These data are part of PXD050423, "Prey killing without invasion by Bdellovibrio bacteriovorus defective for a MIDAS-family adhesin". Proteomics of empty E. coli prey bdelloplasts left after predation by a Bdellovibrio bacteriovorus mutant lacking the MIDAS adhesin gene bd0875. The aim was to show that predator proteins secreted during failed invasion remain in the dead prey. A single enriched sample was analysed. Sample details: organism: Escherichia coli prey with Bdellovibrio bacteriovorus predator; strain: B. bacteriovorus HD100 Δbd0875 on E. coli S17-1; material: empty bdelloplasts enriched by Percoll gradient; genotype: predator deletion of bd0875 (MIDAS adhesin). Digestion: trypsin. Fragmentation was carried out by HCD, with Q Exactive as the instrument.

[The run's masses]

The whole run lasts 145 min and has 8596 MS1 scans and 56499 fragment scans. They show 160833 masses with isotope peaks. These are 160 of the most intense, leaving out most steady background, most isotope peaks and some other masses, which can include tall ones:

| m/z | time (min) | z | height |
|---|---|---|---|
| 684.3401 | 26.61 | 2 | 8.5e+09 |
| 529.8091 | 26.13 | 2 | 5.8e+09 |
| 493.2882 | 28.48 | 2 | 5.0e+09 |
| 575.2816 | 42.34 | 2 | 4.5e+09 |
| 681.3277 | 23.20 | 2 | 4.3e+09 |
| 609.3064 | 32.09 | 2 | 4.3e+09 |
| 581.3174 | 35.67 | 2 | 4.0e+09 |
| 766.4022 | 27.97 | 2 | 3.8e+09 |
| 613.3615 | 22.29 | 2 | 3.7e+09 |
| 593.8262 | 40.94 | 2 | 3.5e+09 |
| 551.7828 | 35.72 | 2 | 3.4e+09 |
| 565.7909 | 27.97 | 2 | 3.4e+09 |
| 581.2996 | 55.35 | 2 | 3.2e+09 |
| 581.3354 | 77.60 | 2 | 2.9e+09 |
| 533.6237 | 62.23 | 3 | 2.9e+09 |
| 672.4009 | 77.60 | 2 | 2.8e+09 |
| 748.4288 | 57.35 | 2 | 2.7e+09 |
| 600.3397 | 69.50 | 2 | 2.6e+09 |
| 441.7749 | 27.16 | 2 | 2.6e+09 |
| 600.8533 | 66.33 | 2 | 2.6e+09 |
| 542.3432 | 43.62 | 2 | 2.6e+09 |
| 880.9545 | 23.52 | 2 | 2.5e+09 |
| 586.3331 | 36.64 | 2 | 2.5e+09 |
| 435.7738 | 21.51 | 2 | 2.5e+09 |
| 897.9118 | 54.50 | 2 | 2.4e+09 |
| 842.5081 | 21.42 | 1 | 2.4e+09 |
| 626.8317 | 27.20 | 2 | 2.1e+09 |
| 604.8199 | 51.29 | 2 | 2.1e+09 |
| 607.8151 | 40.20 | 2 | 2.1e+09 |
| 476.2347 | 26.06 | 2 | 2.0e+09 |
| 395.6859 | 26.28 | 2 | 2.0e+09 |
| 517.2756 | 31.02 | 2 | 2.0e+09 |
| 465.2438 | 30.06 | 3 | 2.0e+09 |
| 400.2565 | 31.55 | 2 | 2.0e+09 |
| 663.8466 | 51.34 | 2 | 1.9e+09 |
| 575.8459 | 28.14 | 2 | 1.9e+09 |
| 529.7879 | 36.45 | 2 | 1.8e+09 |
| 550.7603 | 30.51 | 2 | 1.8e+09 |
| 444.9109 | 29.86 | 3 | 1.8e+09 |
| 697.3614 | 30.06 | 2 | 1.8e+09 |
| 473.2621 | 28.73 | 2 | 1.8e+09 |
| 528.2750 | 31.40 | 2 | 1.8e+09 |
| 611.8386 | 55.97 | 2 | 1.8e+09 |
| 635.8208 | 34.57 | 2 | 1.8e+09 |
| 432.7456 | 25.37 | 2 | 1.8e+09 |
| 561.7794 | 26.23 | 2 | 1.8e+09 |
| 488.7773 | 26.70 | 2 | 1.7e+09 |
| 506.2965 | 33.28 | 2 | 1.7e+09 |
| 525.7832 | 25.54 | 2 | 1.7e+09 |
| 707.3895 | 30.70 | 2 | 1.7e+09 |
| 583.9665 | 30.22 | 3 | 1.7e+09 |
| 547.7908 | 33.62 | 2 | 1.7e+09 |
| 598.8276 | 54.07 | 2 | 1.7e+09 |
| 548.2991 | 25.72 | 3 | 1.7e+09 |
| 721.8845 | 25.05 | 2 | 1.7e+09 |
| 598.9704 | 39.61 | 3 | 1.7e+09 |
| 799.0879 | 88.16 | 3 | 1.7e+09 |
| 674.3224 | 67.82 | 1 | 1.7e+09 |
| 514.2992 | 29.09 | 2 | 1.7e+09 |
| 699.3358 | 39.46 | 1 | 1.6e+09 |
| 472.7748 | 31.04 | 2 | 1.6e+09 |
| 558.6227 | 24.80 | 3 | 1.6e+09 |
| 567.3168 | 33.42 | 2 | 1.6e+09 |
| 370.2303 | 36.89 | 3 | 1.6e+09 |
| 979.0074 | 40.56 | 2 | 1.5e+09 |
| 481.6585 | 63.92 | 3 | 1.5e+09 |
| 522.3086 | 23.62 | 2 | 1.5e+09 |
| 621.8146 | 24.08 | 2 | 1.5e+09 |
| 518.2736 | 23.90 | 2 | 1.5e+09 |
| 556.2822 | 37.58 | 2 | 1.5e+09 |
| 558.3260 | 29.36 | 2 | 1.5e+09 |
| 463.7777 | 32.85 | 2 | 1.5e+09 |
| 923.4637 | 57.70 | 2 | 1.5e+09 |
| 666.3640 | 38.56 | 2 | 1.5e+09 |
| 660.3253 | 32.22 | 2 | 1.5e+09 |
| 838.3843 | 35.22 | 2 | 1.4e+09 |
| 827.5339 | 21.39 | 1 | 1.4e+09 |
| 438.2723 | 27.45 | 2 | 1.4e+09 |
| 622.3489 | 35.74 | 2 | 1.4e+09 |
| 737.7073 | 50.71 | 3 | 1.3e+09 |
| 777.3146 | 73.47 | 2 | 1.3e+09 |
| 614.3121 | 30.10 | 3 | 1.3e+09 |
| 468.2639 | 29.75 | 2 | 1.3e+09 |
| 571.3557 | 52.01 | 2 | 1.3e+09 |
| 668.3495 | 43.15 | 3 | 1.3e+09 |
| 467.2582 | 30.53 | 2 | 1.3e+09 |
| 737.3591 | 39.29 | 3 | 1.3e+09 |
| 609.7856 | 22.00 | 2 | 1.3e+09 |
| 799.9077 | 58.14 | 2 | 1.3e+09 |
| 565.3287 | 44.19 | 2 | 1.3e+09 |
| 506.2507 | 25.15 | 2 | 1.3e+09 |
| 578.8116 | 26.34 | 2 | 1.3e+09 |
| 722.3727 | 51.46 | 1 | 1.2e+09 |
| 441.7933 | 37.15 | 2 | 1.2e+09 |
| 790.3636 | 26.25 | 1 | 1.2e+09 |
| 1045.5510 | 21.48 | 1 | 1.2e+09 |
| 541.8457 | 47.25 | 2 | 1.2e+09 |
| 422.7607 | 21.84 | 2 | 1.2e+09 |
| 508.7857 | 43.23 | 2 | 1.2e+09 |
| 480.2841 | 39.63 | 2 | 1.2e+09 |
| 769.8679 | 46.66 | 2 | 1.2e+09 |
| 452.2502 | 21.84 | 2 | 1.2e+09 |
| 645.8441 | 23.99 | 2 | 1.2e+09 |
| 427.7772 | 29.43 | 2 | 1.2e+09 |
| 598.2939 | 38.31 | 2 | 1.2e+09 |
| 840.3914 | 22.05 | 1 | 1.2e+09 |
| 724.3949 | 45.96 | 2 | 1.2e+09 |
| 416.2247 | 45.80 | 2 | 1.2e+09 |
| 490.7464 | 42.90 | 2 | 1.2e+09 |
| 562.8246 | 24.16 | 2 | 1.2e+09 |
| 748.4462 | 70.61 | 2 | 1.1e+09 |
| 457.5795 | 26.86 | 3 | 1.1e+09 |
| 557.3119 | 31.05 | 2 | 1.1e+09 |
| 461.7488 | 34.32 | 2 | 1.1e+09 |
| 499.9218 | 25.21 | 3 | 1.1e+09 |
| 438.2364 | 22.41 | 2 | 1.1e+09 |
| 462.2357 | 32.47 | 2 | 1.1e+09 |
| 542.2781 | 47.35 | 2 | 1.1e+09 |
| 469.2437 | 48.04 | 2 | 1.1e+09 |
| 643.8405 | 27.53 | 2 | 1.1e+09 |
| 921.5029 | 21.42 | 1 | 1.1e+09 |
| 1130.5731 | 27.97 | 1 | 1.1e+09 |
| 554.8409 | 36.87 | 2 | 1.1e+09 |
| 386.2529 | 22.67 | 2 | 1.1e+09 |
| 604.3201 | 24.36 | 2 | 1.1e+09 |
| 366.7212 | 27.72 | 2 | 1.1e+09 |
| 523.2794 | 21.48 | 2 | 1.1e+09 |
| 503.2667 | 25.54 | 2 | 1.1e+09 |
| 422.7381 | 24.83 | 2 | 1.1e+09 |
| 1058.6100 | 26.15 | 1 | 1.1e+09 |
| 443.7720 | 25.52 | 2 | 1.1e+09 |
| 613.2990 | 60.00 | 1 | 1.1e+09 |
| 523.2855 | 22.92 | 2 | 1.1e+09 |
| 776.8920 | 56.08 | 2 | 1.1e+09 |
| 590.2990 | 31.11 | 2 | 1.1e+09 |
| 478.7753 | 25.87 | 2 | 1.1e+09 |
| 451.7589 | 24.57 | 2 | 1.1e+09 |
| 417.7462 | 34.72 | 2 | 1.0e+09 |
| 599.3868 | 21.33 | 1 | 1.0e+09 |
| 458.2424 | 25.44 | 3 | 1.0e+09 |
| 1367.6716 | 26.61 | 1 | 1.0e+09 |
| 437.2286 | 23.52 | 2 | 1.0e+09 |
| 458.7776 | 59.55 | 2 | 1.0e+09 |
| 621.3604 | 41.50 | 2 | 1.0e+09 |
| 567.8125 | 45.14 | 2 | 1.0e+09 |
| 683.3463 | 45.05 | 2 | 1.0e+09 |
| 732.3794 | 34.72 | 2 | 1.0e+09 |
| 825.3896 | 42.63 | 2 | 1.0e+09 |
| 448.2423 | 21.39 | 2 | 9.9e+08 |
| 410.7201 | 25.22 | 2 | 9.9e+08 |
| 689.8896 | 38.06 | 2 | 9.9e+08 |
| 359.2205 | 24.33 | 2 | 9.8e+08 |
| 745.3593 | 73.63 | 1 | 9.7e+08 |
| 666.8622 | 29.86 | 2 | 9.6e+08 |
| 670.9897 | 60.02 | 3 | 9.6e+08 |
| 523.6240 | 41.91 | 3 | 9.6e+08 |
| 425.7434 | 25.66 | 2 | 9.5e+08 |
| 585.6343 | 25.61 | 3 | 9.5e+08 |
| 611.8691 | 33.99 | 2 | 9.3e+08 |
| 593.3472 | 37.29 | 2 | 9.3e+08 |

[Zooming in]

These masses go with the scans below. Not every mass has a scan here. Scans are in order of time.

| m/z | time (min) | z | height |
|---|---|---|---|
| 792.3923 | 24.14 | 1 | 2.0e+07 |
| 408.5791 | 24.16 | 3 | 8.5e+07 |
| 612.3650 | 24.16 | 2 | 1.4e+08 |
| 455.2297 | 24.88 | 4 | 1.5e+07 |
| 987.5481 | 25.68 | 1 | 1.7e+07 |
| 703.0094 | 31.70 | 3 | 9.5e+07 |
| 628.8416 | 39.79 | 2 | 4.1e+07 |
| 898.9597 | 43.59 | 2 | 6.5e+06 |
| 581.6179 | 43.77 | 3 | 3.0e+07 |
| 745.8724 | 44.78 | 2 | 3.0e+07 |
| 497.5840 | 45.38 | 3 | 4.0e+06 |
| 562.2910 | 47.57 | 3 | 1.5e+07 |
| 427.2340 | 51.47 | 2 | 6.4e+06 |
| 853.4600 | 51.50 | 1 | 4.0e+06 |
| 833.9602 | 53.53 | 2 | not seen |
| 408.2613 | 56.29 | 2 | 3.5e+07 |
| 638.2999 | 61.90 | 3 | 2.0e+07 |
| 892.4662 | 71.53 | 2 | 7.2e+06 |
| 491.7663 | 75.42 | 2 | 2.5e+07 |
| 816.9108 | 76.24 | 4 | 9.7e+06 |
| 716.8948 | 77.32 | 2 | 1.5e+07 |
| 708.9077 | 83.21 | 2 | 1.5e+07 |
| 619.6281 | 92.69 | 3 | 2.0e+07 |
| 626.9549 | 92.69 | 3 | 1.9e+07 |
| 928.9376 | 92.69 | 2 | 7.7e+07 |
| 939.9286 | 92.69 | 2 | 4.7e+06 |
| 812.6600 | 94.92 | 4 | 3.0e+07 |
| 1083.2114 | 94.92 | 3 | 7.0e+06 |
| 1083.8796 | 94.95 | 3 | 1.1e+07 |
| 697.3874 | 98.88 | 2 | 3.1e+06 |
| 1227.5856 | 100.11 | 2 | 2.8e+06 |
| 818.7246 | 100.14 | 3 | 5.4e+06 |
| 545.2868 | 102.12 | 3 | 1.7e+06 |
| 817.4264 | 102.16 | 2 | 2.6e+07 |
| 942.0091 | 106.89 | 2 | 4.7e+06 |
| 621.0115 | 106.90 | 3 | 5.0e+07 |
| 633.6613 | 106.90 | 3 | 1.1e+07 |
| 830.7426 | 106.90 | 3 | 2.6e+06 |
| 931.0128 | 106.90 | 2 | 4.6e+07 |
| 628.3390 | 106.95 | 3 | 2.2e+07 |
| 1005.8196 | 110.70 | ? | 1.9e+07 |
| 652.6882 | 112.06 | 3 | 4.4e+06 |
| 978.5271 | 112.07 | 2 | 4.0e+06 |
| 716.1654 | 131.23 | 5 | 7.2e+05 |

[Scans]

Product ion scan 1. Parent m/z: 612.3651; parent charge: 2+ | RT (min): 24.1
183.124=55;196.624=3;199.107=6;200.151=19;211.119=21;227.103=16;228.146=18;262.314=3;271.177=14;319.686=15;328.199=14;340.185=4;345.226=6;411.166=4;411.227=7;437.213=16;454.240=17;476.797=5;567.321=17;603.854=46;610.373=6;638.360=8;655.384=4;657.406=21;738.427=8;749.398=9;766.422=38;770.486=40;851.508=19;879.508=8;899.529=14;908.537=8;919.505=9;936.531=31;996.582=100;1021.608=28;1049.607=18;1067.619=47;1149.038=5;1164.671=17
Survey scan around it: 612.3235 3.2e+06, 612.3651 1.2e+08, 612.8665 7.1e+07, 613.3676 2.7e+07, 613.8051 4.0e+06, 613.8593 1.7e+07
Marked peaks: y3 = 345.23, y6 = 657.41, y7 = 770.49, y8 = 899.53, y9 = 996.58, y10 = 1067.62, b2 = 228.15, b4 = 454.24, b5 = 567.32, b6 = 638.36, b6^2 = 319.69, b7 = 766.42, b8 = 879.51, b9 = 936.53, b10 = 1049.61, y2-NH3 = 271.18, y3-NH3 = 328.20, b2-NH3 = 211.12, b4-NH3 = 437.21, b7-NH3 = 749.40, b9-NH3 = 919.51, a2 = 200.15, a7 = 738.43, a8 = 851.51, a10 = 1021.61, p-NH3^2 = 603.85, int PE-CO = 199.11, int PE = 227.10, int PEI = 340.19, int APEI = 411.23
Rank 1: RAPEIAQLGLR (confidence 0.99)

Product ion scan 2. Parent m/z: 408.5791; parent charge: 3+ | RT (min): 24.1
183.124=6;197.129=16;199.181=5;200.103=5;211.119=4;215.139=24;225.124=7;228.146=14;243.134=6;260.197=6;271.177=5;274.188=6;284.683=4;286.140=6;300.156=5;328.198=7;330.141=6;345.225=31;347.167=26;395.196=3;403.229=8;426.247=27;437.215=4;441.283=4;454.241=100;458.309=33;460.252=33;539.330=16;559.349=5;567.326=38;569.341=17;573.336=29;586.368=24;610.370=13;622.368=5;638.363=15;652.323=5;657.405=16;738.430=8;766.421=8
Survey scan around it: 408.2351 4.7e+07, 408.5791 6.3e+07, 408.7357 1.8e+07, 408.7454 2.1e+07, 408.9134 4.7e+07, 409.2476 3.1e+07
Same neutral mass as scan 1, at another charge and at about the same time. Recurring here: scan 1's b2, b4, b5, b6, b7, y3 and y6.
Marked peaks: y3 = 345.23, y4 = 458.31, y5 = 586.37, y6 = 657.41, b2 = 228.15, b4 = 454.24, b5 = 567.33, b6 = 638.36, b7 = 766.42, y2-NH3 = 271.18, y3-NH3 = 328.20, y4-NH3 = 441.28, y5-NH3 = 569.34, b2-NH3 = 211.12, b4-NH3 = 437.22, b9-NH3^2 = 460.25, a4 = 426.25, a5 = 539.33, a6 = 610.37, a7 = 738.43, int AQ = 200.10, int EI-CO = 215.14, int EI-H2O = 225.12, int EI = 243.13
Rank 1: RAPEIAQLGLR (confidence 0.99)

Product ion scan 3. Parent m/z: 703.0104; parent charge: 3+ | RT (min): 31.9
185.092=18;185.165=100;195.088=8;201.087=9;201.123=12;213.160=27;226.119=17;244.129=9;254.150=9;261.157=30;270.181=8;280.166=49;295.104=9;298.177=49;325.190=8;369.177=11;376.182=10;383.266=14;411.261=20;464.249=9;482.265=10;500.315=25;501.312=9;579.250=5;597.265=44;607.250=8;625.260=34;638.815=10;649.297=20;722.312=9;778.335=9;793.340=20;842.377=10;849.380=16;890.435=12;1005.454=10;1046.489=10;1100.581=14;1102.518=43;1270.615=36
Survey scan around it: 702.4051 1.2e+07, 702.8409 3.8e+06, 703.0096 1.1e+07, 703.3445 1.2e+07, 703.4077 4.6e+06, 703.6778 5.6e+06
Marked peaks: y2 = 261.16, y3 = 376.18, y5 = 649.30, y6 = 778.34, y7 = 849.38, y9 = 1005.45, y10 = 1102.52, y12 = 1270.62, b2 = 213.16, y2-NH3 = 244.13, a2 = 185.17, int APG = 226.12, int PGV = 254.15, int APGV = 325.19
Rank 1: LVSDLDGHPAPGVAESWDNK (confidence 0.90)

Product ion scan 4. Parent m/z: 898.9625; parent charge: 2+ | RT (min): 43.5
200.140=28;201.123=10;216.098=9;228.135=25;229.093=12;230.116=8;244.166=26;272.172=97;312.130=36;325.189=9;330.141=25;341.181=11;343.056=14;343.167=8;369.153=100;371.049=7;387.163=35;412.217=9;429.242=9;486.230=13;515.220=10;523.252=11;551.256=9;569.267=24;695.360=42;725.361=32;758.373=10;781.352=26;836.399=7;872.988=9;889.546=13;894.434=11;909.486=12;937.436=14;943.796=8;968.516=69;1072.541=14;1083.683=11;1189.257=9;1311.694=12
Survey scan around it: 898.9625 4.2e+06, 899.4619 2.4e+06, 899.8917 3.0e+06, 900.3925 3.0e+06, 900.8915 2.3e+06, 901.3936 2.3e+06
Marked peaks: y2 = 244.17, y4 = 429.24, y7 = 758.37, y9 = 968.52, y12 = 1311.69, b2 = 229.09, b3 = 330.14, b4 = 387.16, b5 = 486.23, y4-NH3 = 412.22, b3-H2O = 312.13, b4-H2O = 369.15, b6-H2O = 569.27, int IN-CO = 200.14, int VT = 201.12, int NT = 216.10, int IN = 228.14, int PIN = 325.19
Rank 1: [Carbamyl]-ANTGVTLEPINSQNAPK (confidence 0.90)

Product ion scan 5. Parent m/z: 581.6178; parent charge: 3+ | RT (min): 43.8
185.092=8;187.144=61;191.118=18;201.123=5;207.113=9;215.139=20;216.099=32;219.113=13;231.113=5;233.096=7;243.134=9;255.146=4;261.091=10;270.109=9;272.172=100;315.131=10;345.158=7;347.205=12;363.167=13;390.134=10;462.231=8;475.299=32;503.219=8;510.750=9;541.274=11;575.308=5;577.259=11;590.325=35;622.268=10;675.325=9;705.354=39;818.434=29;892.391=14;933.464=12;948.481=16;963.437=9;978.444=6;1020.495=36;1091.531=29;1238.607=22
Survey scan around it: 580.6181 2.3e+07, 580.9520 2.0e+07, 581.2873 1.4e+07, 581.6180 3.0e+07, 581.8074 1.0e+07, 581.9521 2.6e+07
Marked peaks: y4 = 475.30, y5 = 590.33, y6 = 705.35, y7 = 818.43, y8 = 933.46, y9 = 1020.50, y9^2 = 510.75, y10 = 1091.53, y11 = 1238.61, y12-NH3^2 = 675.33, int FSQ-H2O = 345.16, int FSQ = 363.17
Rank 1: AAFSQFASDLDDATRK (confidence 0.99)

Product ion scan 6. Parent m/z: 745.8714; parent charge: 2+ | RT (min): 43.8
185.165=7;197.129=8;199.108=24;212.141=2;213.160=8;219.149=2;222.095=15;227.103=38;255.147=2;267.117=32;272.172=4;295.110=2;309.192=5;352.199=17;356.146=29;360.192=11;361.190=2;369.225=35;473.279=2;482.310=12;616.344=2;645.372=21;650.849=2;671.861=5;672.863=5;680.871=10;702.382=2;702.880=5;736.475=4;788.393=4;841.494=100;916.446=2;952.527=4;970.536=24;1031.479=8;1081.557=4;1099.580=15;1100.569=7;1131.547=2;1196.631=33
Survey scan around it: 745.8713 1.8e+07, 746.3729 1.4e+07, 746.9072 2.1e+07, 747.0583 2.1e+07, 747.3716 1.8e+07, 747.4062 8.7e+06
Marked peaks: y2 = 272.17, y3 = 369.23, y4 = 482.31, y5 = 645.37, y7 = 841.49, y8 = 970.54, y9 = 1099.58, y10 = 1196.63, b2 = 295.11, y2-NH3 = 255.15, y3-NH3 = 352.20, y8-H2O = 952.53, a2 = 267.12, int PV = 197.13, int PE-CO = 199.11, int PE = 227.10, int PEE = 356.15, int PVY = 360.19, int PVYL = 473.28
Rank 1: MYPEEPVYLPPR (confidence 0.99)

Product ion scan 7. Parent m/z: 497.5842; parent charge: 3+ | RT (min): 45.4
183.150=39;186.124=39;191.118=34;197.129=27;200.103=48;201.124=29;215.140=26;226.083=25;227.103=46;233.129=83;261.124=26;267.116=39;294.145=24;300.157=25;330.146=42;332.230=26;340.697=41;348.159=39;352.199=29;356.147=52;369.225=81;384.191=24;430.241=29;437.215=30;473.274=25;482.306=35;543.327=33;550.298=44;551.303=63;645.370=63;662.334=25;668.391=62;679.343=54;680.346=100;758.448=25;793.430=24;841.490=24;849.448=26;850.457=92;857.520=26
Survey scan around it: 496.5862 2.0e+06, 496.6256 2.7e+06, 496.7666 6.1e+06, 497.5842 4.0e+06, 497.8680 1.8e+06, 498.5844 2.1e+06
Same neutral mass as scan 6, in a different charge state, but 2 min later. Shared peaks include that scan's y3, y4, y5 and y7.
Marked peaks: y3 = 369.23, y4 = 482.31, y5 = 645.37, y7 = 841.49, y9^2 = 550.30, y11^2 = 680.35, y3-NH3 = 352.20, a2 = 267.12, int PVYL = 473.27
Rank 1: MYPEEPVYLPPR (confidence 0.99)

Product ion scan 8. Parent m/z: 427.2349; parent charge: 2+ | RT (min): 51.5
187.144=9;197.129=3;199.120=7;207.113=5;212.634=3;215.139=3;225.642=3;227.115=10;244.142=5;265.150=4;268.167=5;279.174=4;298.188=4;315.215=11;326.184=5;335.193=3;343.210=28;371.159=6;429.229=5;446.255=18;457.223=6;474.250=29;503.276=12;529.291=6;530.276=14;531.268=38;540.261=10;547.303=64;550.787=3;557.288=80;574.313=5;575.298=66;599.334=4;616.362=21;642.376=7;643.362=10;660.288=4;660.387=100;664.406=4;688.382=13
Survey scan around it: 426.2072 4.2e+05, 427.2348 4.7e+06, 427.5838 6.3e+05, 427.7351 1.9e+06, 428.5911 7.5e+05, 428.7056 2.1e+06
Marked peaks: y2 = 279.17, b2 = 244.14, b3 = 343.21, b4 = 474.25, b5 = 575.30, b6 = 688.38, b2-NH3 = 227.12, b3-NH3 = 326.18, b4-NH3 = 457.22, b5-H2O = 557.29, a3 = 315.22, a4 = 446.26, a5 = 547.30, a6 = 660.39, int TL-CO = 187.14, int TL-H2O = 197.13, int TL = 215.14
Rank 1: RSVMTLF (confidence 0.95)

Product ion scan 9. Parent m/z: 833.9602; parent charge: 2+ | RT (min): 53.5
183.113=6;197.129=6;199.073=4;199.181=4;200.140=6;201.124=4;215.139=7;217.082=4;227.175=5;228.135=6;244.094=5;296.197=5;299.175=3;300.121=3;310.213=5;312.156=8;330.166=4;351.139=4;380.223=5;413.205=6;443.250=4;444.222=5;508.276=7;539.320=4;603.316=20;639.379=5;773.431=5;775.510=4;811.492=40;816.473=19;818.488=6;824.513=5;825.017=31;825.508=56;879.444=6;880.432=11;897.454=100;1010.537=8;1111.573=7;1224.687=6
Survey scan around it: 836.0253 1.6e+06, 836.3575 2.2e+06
Marked peaks: y9 = 897.45, y10 = 1010.54, b2 = 217.08, b3 = 330.17, b4 = 443.25, y9-H2O = 879.44, y9-NH3 = 880.43, b2-H2O = 199.07, b3-H2O = 312.16
Rank 1: ESILLTIPPGSQAGQR (confidence 0.90)

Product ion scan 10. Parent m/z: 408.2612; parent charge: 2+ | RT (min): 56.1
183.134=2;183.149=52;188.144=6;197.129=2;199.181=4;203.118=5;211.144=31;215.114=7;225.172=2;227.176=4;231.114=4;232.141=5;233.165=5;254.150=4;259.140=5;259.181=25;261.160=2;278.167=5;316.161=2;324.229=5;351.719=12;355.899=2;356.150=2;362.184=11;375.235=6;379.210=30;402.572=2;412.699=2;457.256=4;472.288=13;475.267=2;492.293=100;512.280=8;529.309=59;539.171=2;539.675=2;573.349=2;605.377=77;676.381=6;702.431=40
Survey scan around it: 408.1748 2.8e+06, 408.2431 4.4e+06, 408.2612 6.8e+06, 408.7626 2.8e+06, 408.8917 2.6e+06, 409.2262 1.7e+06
Marked peaks: y2 = 232.14, y3 = 379.21, y4 = 492.29, y5 = 605.38, y6 = 702.43, y6^2 = 351.72, b2 = 211.14, b3 = 324.23, y2-NH3 = 215.11, y3-NH3 = 362.18, y4-NH3 = 475.27, a2 = 183.15, int LL-CO = 199.18, int LL = 227.18, int LF-CO = 233.17, int LF = 261.16
Rank 1: IPLLFGR (confidence 0.99)

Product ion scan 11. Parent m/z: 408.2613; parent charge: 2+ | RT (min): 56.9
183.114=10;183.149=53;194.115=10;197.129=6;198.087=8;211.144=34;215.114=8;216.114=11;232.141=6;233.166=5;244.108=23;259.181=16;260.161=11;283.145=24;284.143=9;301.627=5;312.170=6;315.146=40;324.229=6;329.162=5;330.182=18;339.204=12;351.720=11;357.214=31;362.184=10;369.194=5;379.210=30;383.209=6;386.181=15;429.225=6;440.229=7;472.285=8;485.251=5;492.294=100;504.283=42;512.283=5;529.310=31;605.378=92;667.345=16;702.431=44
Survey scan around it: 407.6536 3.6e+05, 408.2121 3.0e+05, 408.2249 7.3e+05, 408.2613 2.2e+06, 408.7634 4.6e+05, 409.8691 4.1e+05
Same precursor as scan 10. Recurring here: that scan's b2, b3, y2, y3, y4, y5, y6 and y6^2.
Marked peaks: y2 = 232.14, y3 = 379.21, y4 = 492.29, y5 = 605.38, y6 = 702.43, y6^2 = 351.72, b2 = 211.14, b3 = 324.23, y2-NH3 = 215.11, y3-NH3 = 362.18, a2 = 183.15
Rank 1: IPLLFGR (confidence 0.99)

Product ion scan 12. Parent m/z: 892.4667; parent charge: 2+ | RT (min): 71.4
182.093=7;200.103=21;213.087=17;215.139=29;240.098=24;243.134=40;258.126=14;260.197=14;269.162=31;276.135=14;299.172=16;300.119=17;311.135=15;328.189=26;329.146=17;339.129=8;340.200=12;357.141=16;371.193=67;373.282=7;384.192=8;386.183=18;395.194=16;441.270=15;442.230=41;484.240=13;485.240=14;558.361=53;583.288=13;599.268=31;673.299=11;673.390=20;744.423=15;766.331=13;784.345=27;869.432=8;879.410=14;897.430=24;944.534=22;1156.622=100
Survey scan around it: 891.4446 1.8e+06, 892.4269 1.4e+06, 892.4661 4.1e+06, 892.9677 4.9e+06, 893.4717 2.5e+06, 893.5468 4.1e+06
Marked peaks: y2 = 260.20, y3 = 373.28, y5 = 558.36, y6 = 673.39, y7 = 744.42, y9 = 944.53, y11 = 1156.62, b2 = 243.13, b3 = 371.19, b4 = 442.23, a2 = 215.14, int QA = 200.10, int PD = 213.09, int AW = 258.13, int GQL = 299.17, int PDS = 300.12, int EQA-H2O = 311.14, int EQA = 329.15, int QAW = 386.18, int PDSLA = 484.24, int PDSLAD = 599.27
Rank 1: LEQAWPDSLADGQLIK (confidence 0.99)

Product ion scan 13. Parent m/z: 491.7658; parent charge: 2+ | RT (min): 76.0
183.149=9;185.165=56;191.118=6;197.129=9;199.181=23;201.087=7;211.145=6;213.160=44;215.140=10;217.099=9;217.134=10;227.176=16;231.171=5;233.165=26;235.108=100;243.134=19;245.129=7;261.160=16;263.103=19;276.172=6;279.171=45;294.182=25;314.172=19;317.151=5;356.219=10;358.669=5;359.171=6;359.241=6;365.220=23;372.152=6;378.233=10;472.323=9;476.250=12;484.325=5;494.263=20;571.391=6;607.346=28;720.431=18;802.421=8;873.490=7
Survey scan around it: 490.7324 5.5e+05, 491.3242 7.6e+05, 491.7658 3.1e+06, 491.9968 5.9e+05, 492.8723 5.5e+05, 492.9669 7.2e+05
Marked peaks: y2 = 294.18, y3 = 365.22, y4 = 494.26, y5 = 607.35, y6 = 720.43, b2 = 263.10, y2-H2O = 276.17, y4-H2O = 476.25, a2 = 235.11, int IEA = 314.17, int IIE = 356.22
Rank 1: DFIIEAFK (confidence 0.99)

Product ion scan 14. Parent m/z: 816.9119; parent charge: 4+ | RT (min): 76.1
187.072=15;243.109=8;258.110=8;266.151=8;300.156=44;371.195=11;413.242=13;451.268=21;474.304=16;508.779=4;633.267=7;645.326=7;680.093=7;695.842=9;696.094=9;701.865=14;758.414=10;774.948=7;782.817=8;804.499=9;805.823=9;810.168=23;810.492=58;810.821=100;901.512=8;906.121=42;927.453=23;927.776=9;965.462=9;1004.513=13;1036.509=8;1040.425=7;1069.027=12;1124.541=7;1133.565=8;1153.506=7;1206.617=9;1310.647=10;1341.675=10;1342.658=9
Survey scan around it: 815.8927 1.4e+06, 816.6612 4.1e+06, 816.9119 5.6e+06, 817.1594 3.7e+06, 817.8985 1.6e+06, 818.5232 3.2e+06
Marked peaks: y4 = 474.30, y8 = 901.51, y8^2 = 451.27, y9^2 = 508.78, y12^2 = 645.33, y13^2 = 701.87, y14^2 = 758.41, y20^2 = 1036.51, y26^3 = 927.45, b2 = 187.07, b3 = 300.16, b4 = 413.24, b22^2 = 1124.54, y20-CH4SO^2 = 1004.51, int APP = 266.15
Rank 1: DALLAPPAWQEGGSM[Oxidation]AHLLGTDDVGRDVLSR at M+1 (confidence 0.90)

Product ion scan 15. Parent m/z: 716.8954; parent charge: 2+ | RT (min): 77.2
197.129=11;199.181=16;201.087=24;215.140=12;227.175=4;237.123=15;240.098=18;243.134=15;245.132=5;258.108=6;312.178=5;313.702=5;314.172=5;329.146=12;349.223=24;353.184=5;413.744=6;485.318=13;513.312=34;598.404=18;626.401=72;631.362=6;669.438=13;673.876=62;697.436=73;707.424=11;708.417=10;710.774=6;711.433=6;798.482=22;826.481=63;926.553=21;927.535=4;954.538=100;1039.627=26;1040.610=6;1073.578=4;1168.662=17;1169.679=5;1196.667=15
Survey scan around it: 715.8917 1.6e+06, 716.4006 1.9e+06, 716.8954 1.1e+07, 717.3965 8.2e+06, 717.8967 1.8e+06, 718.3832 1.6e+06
Marked peaks: y2 = 237.12, b5 = 513.31, b6 = 626.40, b6^2 = 313.70, b7 = 697.44, b7^2 = 349.22, b8 = 826.48, b8^2 = 413.74, b9 = 954.54, b11 = 1196.67, a5 = 485.32, a6 = 598.40, a7 = 669.44, a8 = 798.48, int TI-H2O = 197.13, int IL-CO = 199.18, int AE = 201.09, int TI = 215.14, int IL = 227.18, int EQ-H2O = 240.10, int LE = 243.13, int EQ = 258.11, int LAE = 314.17, int AEQ = 329.15
Rank 1: RAATILAEQLEAF (confidence 0.99)

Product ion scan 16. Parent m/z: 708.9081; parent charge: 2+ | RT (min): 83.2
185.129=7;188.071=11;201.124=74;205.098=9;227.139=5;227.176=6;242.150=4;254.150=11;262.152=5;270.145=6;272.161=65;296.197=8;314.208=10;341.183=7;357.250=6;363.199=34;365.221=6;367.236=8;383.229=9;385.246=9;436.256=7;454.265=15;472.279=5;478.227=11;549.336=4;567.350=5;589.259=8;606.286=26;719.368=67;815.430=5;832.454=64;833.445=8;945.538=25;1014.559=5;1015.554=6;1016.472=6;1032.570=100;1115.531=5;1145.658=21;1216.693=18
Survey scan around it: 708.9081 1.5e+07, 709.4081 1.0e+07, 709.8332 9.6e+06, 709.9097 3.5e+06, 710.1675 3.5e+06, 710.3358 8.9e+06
Marked peaks: y2 = 262.15, y3 = 363.20, y4 = 478.23, y5 = 606.29, y6 = 719.37, y7 = 832.45, y8 = 945.54, y9 = 1032.57, y10 = 1145.66, y11 = 1216.69, b2 = 201.12, b3 = 272.16, b4 = 385.25, b5 = 472.28, y5-NH3 = 589.26, y7-NH3 = 815.43, y9-H2O = 1014.56, y9-NH3 = 1015.55, b3-H2O = 254.15, b4-H2O = 367.24, b5-H2O = 454.27, b6-H2O = 567.35, a4 = 357.25, int LA = 185.13, int LI = 227.18, int LQ = 242.15, int ISL-H2O = 296.20, int ISL = 314.21
Rank 1: SLAISLILQDTSR (confidence 0.99)

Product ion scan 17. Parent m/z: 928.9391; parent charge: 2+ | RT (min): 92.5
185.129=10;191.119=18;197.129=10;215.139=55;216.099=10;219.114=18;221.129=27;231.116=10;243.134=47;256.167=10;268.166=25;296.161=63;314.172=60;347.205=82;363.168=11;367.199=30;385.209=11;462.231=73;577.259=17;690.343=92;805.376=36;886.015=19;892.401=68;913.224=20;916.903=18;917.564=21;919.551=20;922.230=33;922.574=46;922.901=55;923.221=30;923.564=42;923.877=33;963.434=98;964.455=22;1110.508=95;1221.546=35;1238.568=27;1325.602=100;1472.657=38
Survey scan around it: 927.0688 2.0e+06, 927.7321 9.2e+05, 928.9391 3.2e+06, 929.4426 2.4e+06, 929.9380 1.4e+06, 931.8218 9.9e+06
Marked peaks: y3 = 347.21, y4 = 462.23, y5 = 577.26, y6 = 690.34, y7 = 805.38, y8 = 892.40, y9 = 963.43, y10 = 1110.51, y11 = 1238.57, y12 = 1325.60, y13 = 1472.66, b2 = 243.13, b3 = 314.17, b4 = 385.21, y11-NH3 = 1221.55, b3-H2O = 296.16, b4-H2O = 367.20, a2 = 215.14, int LA = 185.13, int AF-CO = 191.12, int SQ = 216.10, int AF = 219.11, int LAA = 256.17, int FSQ = 363.17
Rank 1: ELAAFSQFASDLDDATR (confidence 0.99)

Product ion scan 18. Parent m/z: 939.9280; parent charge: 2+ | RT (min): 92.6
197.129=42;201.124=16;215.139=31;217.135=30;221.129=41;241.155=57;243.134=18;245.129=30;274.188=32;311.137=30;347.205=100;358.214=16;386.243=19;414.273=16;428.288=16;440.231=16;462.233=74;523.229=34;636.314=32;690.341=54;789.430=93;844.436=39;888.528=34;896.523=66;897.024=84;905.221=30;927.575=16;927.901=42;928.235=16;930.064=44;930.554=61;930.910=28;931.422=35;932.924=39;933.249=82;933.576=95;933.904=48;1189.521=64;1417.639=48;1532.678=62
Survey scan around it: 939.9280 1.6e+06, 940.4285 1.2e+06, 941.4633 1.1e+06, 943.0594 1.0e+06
Marked peaks: nothing assigned
Rank 1: unknown

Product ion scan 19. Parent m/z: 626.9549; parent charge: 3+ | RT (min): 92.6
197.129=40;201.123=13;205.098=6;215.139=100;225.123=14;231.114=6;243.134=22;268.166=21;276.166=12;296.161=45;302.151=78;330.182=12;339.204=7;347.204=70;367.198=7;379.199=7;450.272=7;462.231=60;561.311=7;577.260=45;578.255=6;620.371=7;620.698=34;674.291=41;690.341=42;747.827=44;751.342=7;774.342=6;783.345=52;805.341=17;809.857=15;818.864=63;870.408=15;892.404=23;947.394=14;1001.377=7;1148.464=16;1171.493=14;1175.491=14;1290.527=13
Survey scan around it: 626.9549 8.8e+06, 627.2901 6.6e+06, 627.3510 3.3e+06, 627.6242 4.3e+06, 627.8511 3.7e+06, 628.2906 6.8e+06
Compared with scan 17, the neutral mass is about 21.98 Da heavier. Recurring here: scan 17's b2, y3, y4, y5 and y6.
Marked peaks: y2 = 276.17, y3 = 347.20, y4 = 462.23, y5 = 577.26, y6 = 690.34, y12^2 = 674.29, y13^2 = 747.83, y14^2 = 783.35, y15^2 = 818.86, b2 = 243.13, y14-H2O^2 = 774.34, y15-H2O^2 = 809.86, b2-H2O = 225.12, b3-H2O = 296.16, b4-H2O = 367.20, b11-H2O = 1171.49, a2 = 215.14
Rank 1: ELAAFSQFASDLDDATR with a sodium ion in place of a proton (+21.982 Da) (unlocalised) (confidence 0.90)

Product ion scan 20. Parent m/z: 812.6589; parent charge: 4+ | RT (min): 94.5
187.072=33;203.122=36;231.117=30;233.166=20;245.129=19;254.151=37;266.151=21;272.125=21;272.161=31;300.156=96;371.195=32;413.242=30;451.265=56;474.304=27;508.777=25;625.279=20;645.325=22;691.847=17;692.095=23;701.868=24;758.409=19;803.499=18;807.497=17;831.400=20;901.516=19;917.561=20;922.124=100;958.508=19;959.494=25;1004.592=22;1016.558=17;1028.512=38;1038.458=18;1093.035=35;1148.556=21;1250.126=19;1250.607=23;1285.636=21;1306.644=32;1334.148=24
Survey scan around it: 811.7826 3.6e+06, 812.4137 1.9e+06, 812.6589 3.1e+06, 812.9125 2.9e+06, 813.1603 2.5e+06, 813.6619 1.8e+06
Marked peaks: y4 = 474.30, y8 = 901.52, y8^2 = 451.27, y9 = 1016.56, y9^2 = 508.78, y12^2 = 645.33, y13^2 = 701.87, y14^2 = 758.41, y20^2 = 1028.51, y21^2 = 1093.04, y23^2 = 1250.13, y24^2 = 1285.64, y25^2 = 1334.15, y26^3 = 922.12, b2 = 187.07, b3 = 300.16, b4 = 413.24, b13 = 1306.64, y22-NH3^2 = 1148.56, a3 = 272.16, int APP = 266.15, int DVG = 272.13
Rank 1: DALLAPPAWQEGGSMAHLLGTDDVGRDVLSR (confidence 0.99)

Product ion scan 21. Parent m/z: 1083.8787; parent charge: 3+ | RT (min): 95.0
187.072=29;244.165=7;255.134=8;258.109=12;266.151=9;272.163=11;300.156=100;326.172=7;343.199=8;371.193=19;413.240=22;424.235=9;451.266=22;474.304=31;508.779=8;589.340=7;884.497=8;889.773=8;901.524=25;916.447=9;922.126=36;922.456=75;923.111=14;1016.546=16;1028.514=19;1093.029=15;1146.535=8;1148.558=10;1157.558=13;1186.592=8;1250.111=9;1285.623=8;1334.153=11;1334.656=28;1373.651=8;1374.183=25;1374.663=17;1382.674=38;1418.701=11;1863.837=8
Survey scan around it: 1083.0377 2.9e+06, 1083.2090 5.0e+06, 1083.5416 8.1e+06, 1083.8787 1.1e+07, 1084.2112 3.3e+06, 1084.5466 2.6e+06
Marked peaks: y4 = 474.30, y5 = 589.34, y8 = 901.52, y8^2 = 451.27, y9 = 1016.55, y9^2 = 508.78, y20^2 = 1028.51, y21^2 = 1093.03, y23^2 = 1250.11, y24^2 = 1285.62, y25^2 = 1334.15, y26^2 = 1382.67, b2 = 187.07, b3 = 300.16, b4 = 413.24, y8-NH3 = 884.50, y22-NH3^2 = 1148.56, y26-NH3^2 = 1374.18, a3 = 272.16, int QE = 258.11, int APP = 266.15, y25^2+i = 1334.66
Rank 1: DALLAPPAWQEGGSMAHLLGTDDVGRDVLSR at M+2 (confidence 0.90)

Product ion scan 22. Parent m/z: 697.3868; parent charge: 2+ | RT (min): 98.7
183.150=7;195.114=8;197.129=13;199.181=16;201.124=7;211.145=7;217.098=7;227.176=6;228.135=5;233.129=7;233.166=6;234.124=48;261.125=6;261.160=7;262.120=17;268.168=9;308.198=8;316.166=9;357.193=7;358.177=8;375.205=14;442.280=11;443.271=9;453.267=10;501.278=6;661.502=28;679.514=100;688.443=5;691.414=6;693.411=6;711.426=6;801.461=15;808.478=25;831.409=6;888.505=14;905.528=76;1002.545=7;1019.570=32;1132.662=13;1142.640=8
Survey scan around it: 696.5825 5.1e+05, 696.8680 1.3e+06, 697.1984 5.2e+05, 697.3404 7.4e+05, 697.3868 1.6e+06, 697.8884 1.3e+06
Marked peaks: y5 = 711.43, y6 = 808.48, y7 = 905.53, y7^2 = 453.27, y8 = 1019.57, y9 = 1132.66, b2 = 262.12, b3 = 375.21, y7-NH3 = 888.51, y8-NH3 = 1002.55, b3-H2O = 357.19, b3-NH3 = 358.18, a2 = 234.12, int PP = 195.11, int LN = 228.14, int PY-CO = 233.13, int FL-CO = 233.17, int PY = 261.13, int FL = 261.16
Rank 1: NFLNPPYIFLR (confidence 0.99)

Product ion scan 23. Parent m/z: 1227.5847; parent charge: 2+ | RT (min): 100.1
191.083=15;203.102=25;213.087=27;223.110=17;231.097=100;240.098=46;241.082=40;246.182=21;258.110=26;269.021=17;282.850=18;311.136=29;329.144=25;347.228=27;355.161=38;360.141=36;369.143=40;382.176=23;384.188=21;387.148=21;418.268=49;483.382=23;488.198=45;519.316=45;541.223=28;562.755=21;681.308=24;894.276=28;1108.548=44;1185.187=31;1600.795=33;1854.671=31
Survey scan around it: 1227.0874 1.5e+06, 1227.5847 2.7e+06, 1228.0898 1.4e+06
Marked peaks: y2 = 246.18, y3 = 347.23, y4 = 418.27, y5 = 519.32, y10 = 1108.55, b2 = 231.10, b2-H2O = 213.09, b5-NH3 = 541.22, a2 = 203.10, int EET = 360.14
Rank 1: TEQQASSLEETAASMEELTATVK (confidence 0.90)

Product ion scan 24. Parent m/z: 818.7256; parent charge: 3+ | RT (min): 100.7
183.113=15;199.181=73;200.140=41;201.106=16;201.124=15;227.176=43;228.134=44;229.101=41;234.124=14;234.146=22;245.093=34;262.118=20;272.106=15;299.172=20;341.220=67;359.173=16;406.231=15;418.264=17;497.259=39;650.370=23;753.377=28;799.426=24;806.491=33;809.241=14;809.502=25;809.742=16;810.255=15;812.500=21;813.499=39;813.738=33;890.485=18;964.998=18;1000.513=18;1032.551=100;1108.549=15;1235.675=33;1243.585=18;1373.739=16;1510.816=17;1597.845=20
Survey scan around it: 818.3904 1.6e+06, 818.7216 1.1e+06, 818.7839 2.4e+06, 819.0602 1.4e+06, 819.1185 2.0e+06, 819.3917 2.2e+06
Marked peaks: y4 = 418.26, y8 = 890.49, y10 = 1108.55, y4-NH3^2 = 201.12
Rank 1: TEQQASSLEETAASMEELTATVK (confidence 0.60); else anything else (confidence 0.40)

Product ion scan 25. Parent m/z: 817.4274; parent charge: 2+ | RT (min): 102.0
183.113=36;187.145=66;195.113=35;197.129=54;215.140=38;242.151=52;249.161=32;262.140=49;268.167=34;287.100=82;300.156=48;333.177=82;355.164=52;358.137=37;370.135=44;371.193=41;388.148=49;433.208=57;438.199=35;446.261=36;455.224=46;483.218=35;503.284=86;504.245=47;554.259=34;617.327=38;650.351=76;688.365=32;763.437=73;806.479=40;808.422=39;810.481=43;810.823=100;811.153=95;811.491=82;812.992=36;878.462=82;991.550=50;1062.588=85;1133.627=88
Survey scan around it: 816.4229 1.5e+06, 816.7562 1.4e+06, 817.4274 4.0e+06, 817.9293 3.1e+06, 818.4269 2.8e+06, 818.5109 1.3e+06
Marked peaks: y2 = 262.14, y3 = 333.18, y4 = 446.26, y5 = 503.28, y6 = 650.35, y7 = 763.44, y8 = 878.46, y9 = 991.55, y10 = 1062.59, y11 = 1133.63, b4 = 287.10, b5 = 388.15, b5-H2O = 370.14, b6-H2O = 483.22, b7-H2O = 554.26, p-H2O^2 = 808.42, int TL-CO = 187.15, int TL-H2O = 197.13, int TL = 215.14, int GIA = 242.15, int AID = 300.16, int AAID = 371.19, int DLFG = 433.21
Rank 1: GGGDTLAAIDLFGIADK (confidence 0.99)

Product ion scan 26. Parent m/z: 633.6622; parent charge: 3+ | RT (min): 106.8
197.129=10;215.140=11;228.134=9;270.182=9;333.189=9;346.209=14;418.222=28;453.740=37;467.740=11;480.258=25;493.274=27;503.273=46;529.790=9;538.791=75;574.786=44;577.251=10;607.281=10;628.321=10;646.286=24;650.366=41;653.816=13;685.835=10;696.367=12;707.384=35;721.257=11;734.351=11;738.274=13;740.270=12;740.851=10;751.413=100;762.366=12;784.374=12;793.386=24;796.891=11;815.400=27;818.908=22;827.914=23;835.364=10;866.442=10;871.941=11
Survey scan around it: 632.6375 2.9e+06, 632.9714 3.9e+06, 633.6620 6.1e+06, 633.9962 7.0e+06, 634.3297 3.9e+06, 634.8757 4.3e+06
Marked peaks: y3 = 333.19, y4 = 480.26, y6 = 650.37, y7 = 751.41, y16^2 = 815.40, y17^2 = 871.94, b3 = 270.18, int GAV = 228.13
Rank 1: GVLTNLGAVAVDTGIFTGR with a calcium ion in place of two protons (+37.947 Da); the site is not settled (confidence 0.40); else anything else (confidence 0.60)

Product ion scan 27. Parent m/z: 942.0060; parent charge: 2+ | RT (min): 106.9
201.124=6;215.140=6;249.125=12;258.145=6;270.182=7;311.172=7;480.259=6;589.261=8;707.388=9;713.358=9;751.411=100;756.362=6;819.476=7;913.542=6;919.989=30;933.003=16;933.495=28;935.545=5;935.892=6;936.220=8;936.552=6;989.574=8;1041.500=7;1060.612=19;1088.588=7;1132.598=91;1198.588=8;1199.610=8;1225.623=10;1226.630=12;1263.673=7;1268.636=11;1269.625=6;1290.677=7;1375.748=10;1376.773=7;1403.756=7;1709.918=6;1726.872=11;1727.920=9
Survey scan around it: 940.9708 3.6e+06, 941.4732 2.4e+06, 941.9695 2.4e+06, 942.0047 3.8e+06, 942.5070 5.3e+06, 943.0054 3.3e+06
Marked peaks: nothing assigned
Rank 1: no peptide assigned

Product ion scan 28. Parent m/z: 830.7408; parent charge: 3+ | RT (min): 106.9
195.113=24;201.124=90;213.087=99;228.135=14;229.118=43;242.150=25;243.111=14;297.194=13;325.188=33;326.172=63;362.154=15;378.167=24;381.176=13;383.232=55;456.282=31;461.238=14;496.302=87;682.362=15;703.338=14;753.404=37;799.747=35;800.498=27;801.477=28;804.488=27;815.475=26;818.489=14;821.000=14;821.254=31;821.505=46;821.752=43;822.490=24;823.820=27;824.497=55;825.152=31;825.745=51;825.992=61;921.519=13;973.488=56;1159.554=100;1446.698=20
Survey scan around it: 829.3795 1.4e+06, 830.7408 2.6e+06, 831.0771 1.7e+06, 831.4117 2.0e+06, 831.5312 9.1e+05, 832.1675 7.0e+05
Marked peaks: y4 = 496.30, y6 = 682.36, y7 = 753.40, y9 = 973.49, y11 = 1159.55, y14 = 1446.70, b2 = 229.12, b3 = 326.17, a2 = 201.12, int YVD = 378.17
Rank 1: DLPDLYVDLSTVGEGYAADHLAR (confidence 0.90)

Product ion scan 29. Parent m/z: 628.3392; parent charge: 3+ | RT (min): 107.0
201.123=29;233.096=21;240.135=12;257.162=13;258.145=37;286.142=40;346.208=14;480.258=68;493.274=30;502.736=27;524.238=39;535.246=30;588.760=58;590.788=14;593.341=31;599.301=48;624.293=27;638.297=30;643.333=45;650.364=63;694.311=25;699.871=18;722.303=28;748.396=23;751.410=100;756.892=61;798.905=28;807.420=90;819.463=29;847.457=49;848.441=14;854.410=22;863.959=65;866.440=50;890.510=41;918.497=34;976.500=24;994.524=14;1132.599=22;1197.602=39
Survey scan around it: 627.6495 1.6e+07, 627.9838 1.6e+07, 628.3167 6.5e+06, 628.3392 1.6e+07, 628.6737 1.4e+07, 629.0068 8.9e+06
Marked peaks: nothing assigned
Rank 1: no peptide assigned

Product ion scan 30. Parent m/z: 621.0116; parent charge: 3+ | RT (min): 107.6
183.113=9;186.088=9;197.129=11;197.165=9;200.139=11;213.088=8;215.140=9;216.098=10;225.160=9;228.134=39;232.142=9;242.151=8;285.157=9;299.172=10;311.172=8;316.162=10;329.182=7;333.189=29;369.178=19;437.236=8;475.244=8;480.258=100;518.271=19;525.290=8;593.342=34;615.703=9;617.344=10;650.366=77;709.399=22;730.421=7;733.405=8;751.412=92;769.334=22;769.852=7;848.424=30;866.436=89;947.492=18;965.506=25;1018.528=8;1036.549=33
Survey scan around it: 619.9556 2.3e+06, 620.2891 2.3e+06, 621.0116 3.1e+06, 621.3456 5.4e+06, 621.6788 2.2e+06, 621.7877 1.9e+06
Marked peaks: y2 = 232.14, y3 = 333.19, y4 = 480.26, y5 = 593.34, y6 = 650.37, y7 = 751.41, y8 = 866.44, y9 = 965.51, y10 = 1036.55, y3-NH3 = 316.16, y7-H2O = 733.41, y8-H2O = 848.42, y9-H2O = 947.49, y10-H2O = 1018.53, int LT-H2O = 197.13, int NL-CO = 200.14, int LT = 215.14, int TN = 216.10, int NL = 228.13, int LGA = 242.15, int NLG = 285.16, int GAVA = 299.17, int LTN-H2O = 311.17, int LTN = 329.18
Rank 1: GVLTNLGAVAVDTGIFTGR (confidence 0.99)

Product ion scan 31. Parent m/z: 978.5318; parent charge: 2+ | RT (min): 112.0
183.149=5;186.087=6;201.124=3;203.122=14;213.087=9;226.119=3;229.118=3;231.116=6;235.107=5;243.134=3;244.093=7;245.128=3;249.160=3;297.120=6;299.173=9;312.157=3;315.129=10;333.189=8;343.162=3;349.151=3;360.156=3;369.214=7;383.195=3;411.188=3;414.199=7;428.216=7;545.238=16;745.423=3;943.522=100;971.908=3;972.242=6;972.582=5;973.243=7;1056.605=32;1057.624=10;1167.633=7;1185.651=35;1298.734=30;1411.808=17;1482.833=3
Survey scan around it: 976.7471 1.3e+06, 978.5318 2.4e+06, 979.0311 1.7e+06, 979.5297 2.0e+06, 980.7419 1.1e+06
Marked peaks: y3 = 333.19, y7 = 745.42, y9 = 943.52, y10 = 1056.61, y11 = 1185.65, y12 = 1298.73, y13 = 1411.81, y14 = 1482.83, b2 = 231.12, b3 = 360.16, b5 = 545.24, y2-NH3 = 245.13, y11-H2O = 1167.63, a2 = 203.12, int NA = 186.09, int VE-CO = 201.12, int VE = 229.12, int LE = 243.13, int EN = 244.09, int ENA-H2O = 297.12, int NAL = 299.17, int ENA = 315.13, int VEN = 343.16, int IPTG = 369.21, int VENA = 414.20, int ENAL = 428.22
Rank 1: MVENALLEIPTGLIEASR (confidence 0.99)

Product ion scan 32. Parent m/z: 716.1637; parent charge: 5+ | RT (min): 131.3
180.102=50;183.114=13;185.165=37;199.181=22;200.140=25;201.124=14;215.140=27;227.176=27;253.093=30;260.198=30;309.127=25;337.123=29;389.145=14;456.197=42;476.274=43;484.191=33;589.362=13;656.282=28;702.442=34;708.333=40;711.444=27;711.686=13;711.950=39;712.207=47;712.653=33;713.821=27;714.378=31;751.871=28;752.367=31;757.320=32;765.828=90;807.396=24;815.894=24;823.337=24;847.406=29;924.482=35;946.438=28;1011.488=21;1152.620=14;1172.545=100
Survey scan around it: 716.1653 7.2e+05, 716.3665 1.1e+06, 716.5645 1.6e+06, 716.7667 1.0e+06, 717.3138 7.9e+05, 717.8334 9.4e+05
Marked peaks: nothing assigned
Rank 1: no confident match

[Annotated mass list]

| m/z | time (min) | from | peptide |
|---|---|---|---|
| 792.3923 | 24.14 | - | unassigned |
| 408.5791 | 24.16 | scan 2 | RAPEIAQLGLR |
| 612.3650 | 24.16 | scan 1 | RAPEIAQLGLR |
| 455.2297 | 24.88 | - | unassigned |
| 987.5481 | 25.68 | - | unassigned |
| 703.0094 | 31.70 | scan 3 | LVSDLDGHPAPGVAESWDNK |
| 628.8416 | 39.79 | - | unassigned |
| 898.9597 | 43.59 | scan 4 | [Carbamyl]-ANTGVTLEPINSQNAPK |
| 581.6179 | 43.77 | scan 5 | AAFSQFASDLDDATRK |
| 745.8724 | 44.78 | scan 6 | MYPEEPVYLPPR |
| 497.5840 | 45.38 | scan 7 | MYPEEPVYLPPR |
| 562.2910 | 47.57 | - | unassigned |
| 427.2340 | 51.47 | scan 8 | RSVMTLF |
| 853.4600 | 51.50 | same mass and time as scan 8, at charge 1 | RSVMTLF |
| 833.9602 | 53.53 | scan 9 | ESILLTIPPGSQAGQR |
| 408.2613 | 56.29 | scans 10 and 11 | IPLLFGR |
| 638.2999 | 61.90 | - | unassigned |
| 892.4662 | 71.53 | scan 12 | LEQAWPDSLADGQLIK |
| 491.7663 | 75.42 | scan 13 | DFIIEAFK |
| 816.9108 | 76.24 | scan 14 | DALLAPPAWQEGGSM[Oxidation]AHLLGTDDVGRDVLSR at M+1 |
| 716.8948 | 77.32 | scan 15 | RAATILAEQLEAF |
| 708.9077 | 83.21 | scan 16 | SLAISLILQDTSR |
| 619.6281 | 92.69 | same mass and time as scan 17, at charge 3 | ELAAFSQFASDLDDATR |
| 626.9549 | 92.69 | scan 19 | ELAAFSQFASDLDDATR, carrying a sodium ion in place of a proton (+21.982 Da) at an undetermined site |
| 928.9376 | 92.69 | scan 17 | ELAAFSQFASDLDDATR |
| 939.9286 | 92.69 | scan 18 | unassigned |
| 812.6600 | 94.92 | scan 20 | DALLAPPAWQEGGSMAHLLGTDDVGRDVLSR |
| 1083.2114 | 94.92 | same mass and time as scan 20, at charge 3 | DALLAPPAWQEGGSMAHLLGTDDVGRDVLSR |
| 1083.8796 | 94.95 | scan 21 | DALLAPPAWQEGGSMAHLLGTDDVGRDVLSR at M+2 |
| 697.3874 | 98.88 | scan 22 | NFLNPPYIFLR |
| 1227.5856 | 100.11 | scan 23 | TEQQASSLEETAASMEELTATVK |
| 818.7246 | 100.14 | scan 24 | TEQQASSLEETAASMEELTATVK (uncertain) |
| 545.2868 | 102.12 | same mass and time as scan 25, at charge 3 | GGGDTLAAIDLFGIADK |
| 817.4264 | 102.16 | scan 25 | GGGDTLAAIDLFGIADK |
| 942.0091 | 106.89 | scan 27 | unassigned |
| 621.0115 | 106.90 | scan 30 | GVLTNLGAVAVDTGIFTGR |
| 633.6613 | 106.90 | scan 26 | GVLTNLGAVAVDTGIFTGR, carrying a calcium ion in place of two protons (+37.947 Da) at an undetermined site (only a guess) |
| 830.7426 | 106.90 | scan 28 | DLPDLYVDLSTVGEGYAADHLAR |
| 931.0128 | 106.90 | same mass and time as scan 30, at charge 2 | GVLTNLGAVAVDTGIFTGR |
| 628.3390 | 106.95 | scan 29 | unassigned |
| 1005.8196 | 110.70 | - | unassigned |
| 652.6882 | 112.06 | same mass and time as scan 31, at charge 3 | MVENALLEIPTGLIEASR |
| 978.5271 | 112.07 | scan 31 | MVENALLEIPTGLIEASR |
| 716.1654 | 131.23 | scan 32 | unassigned |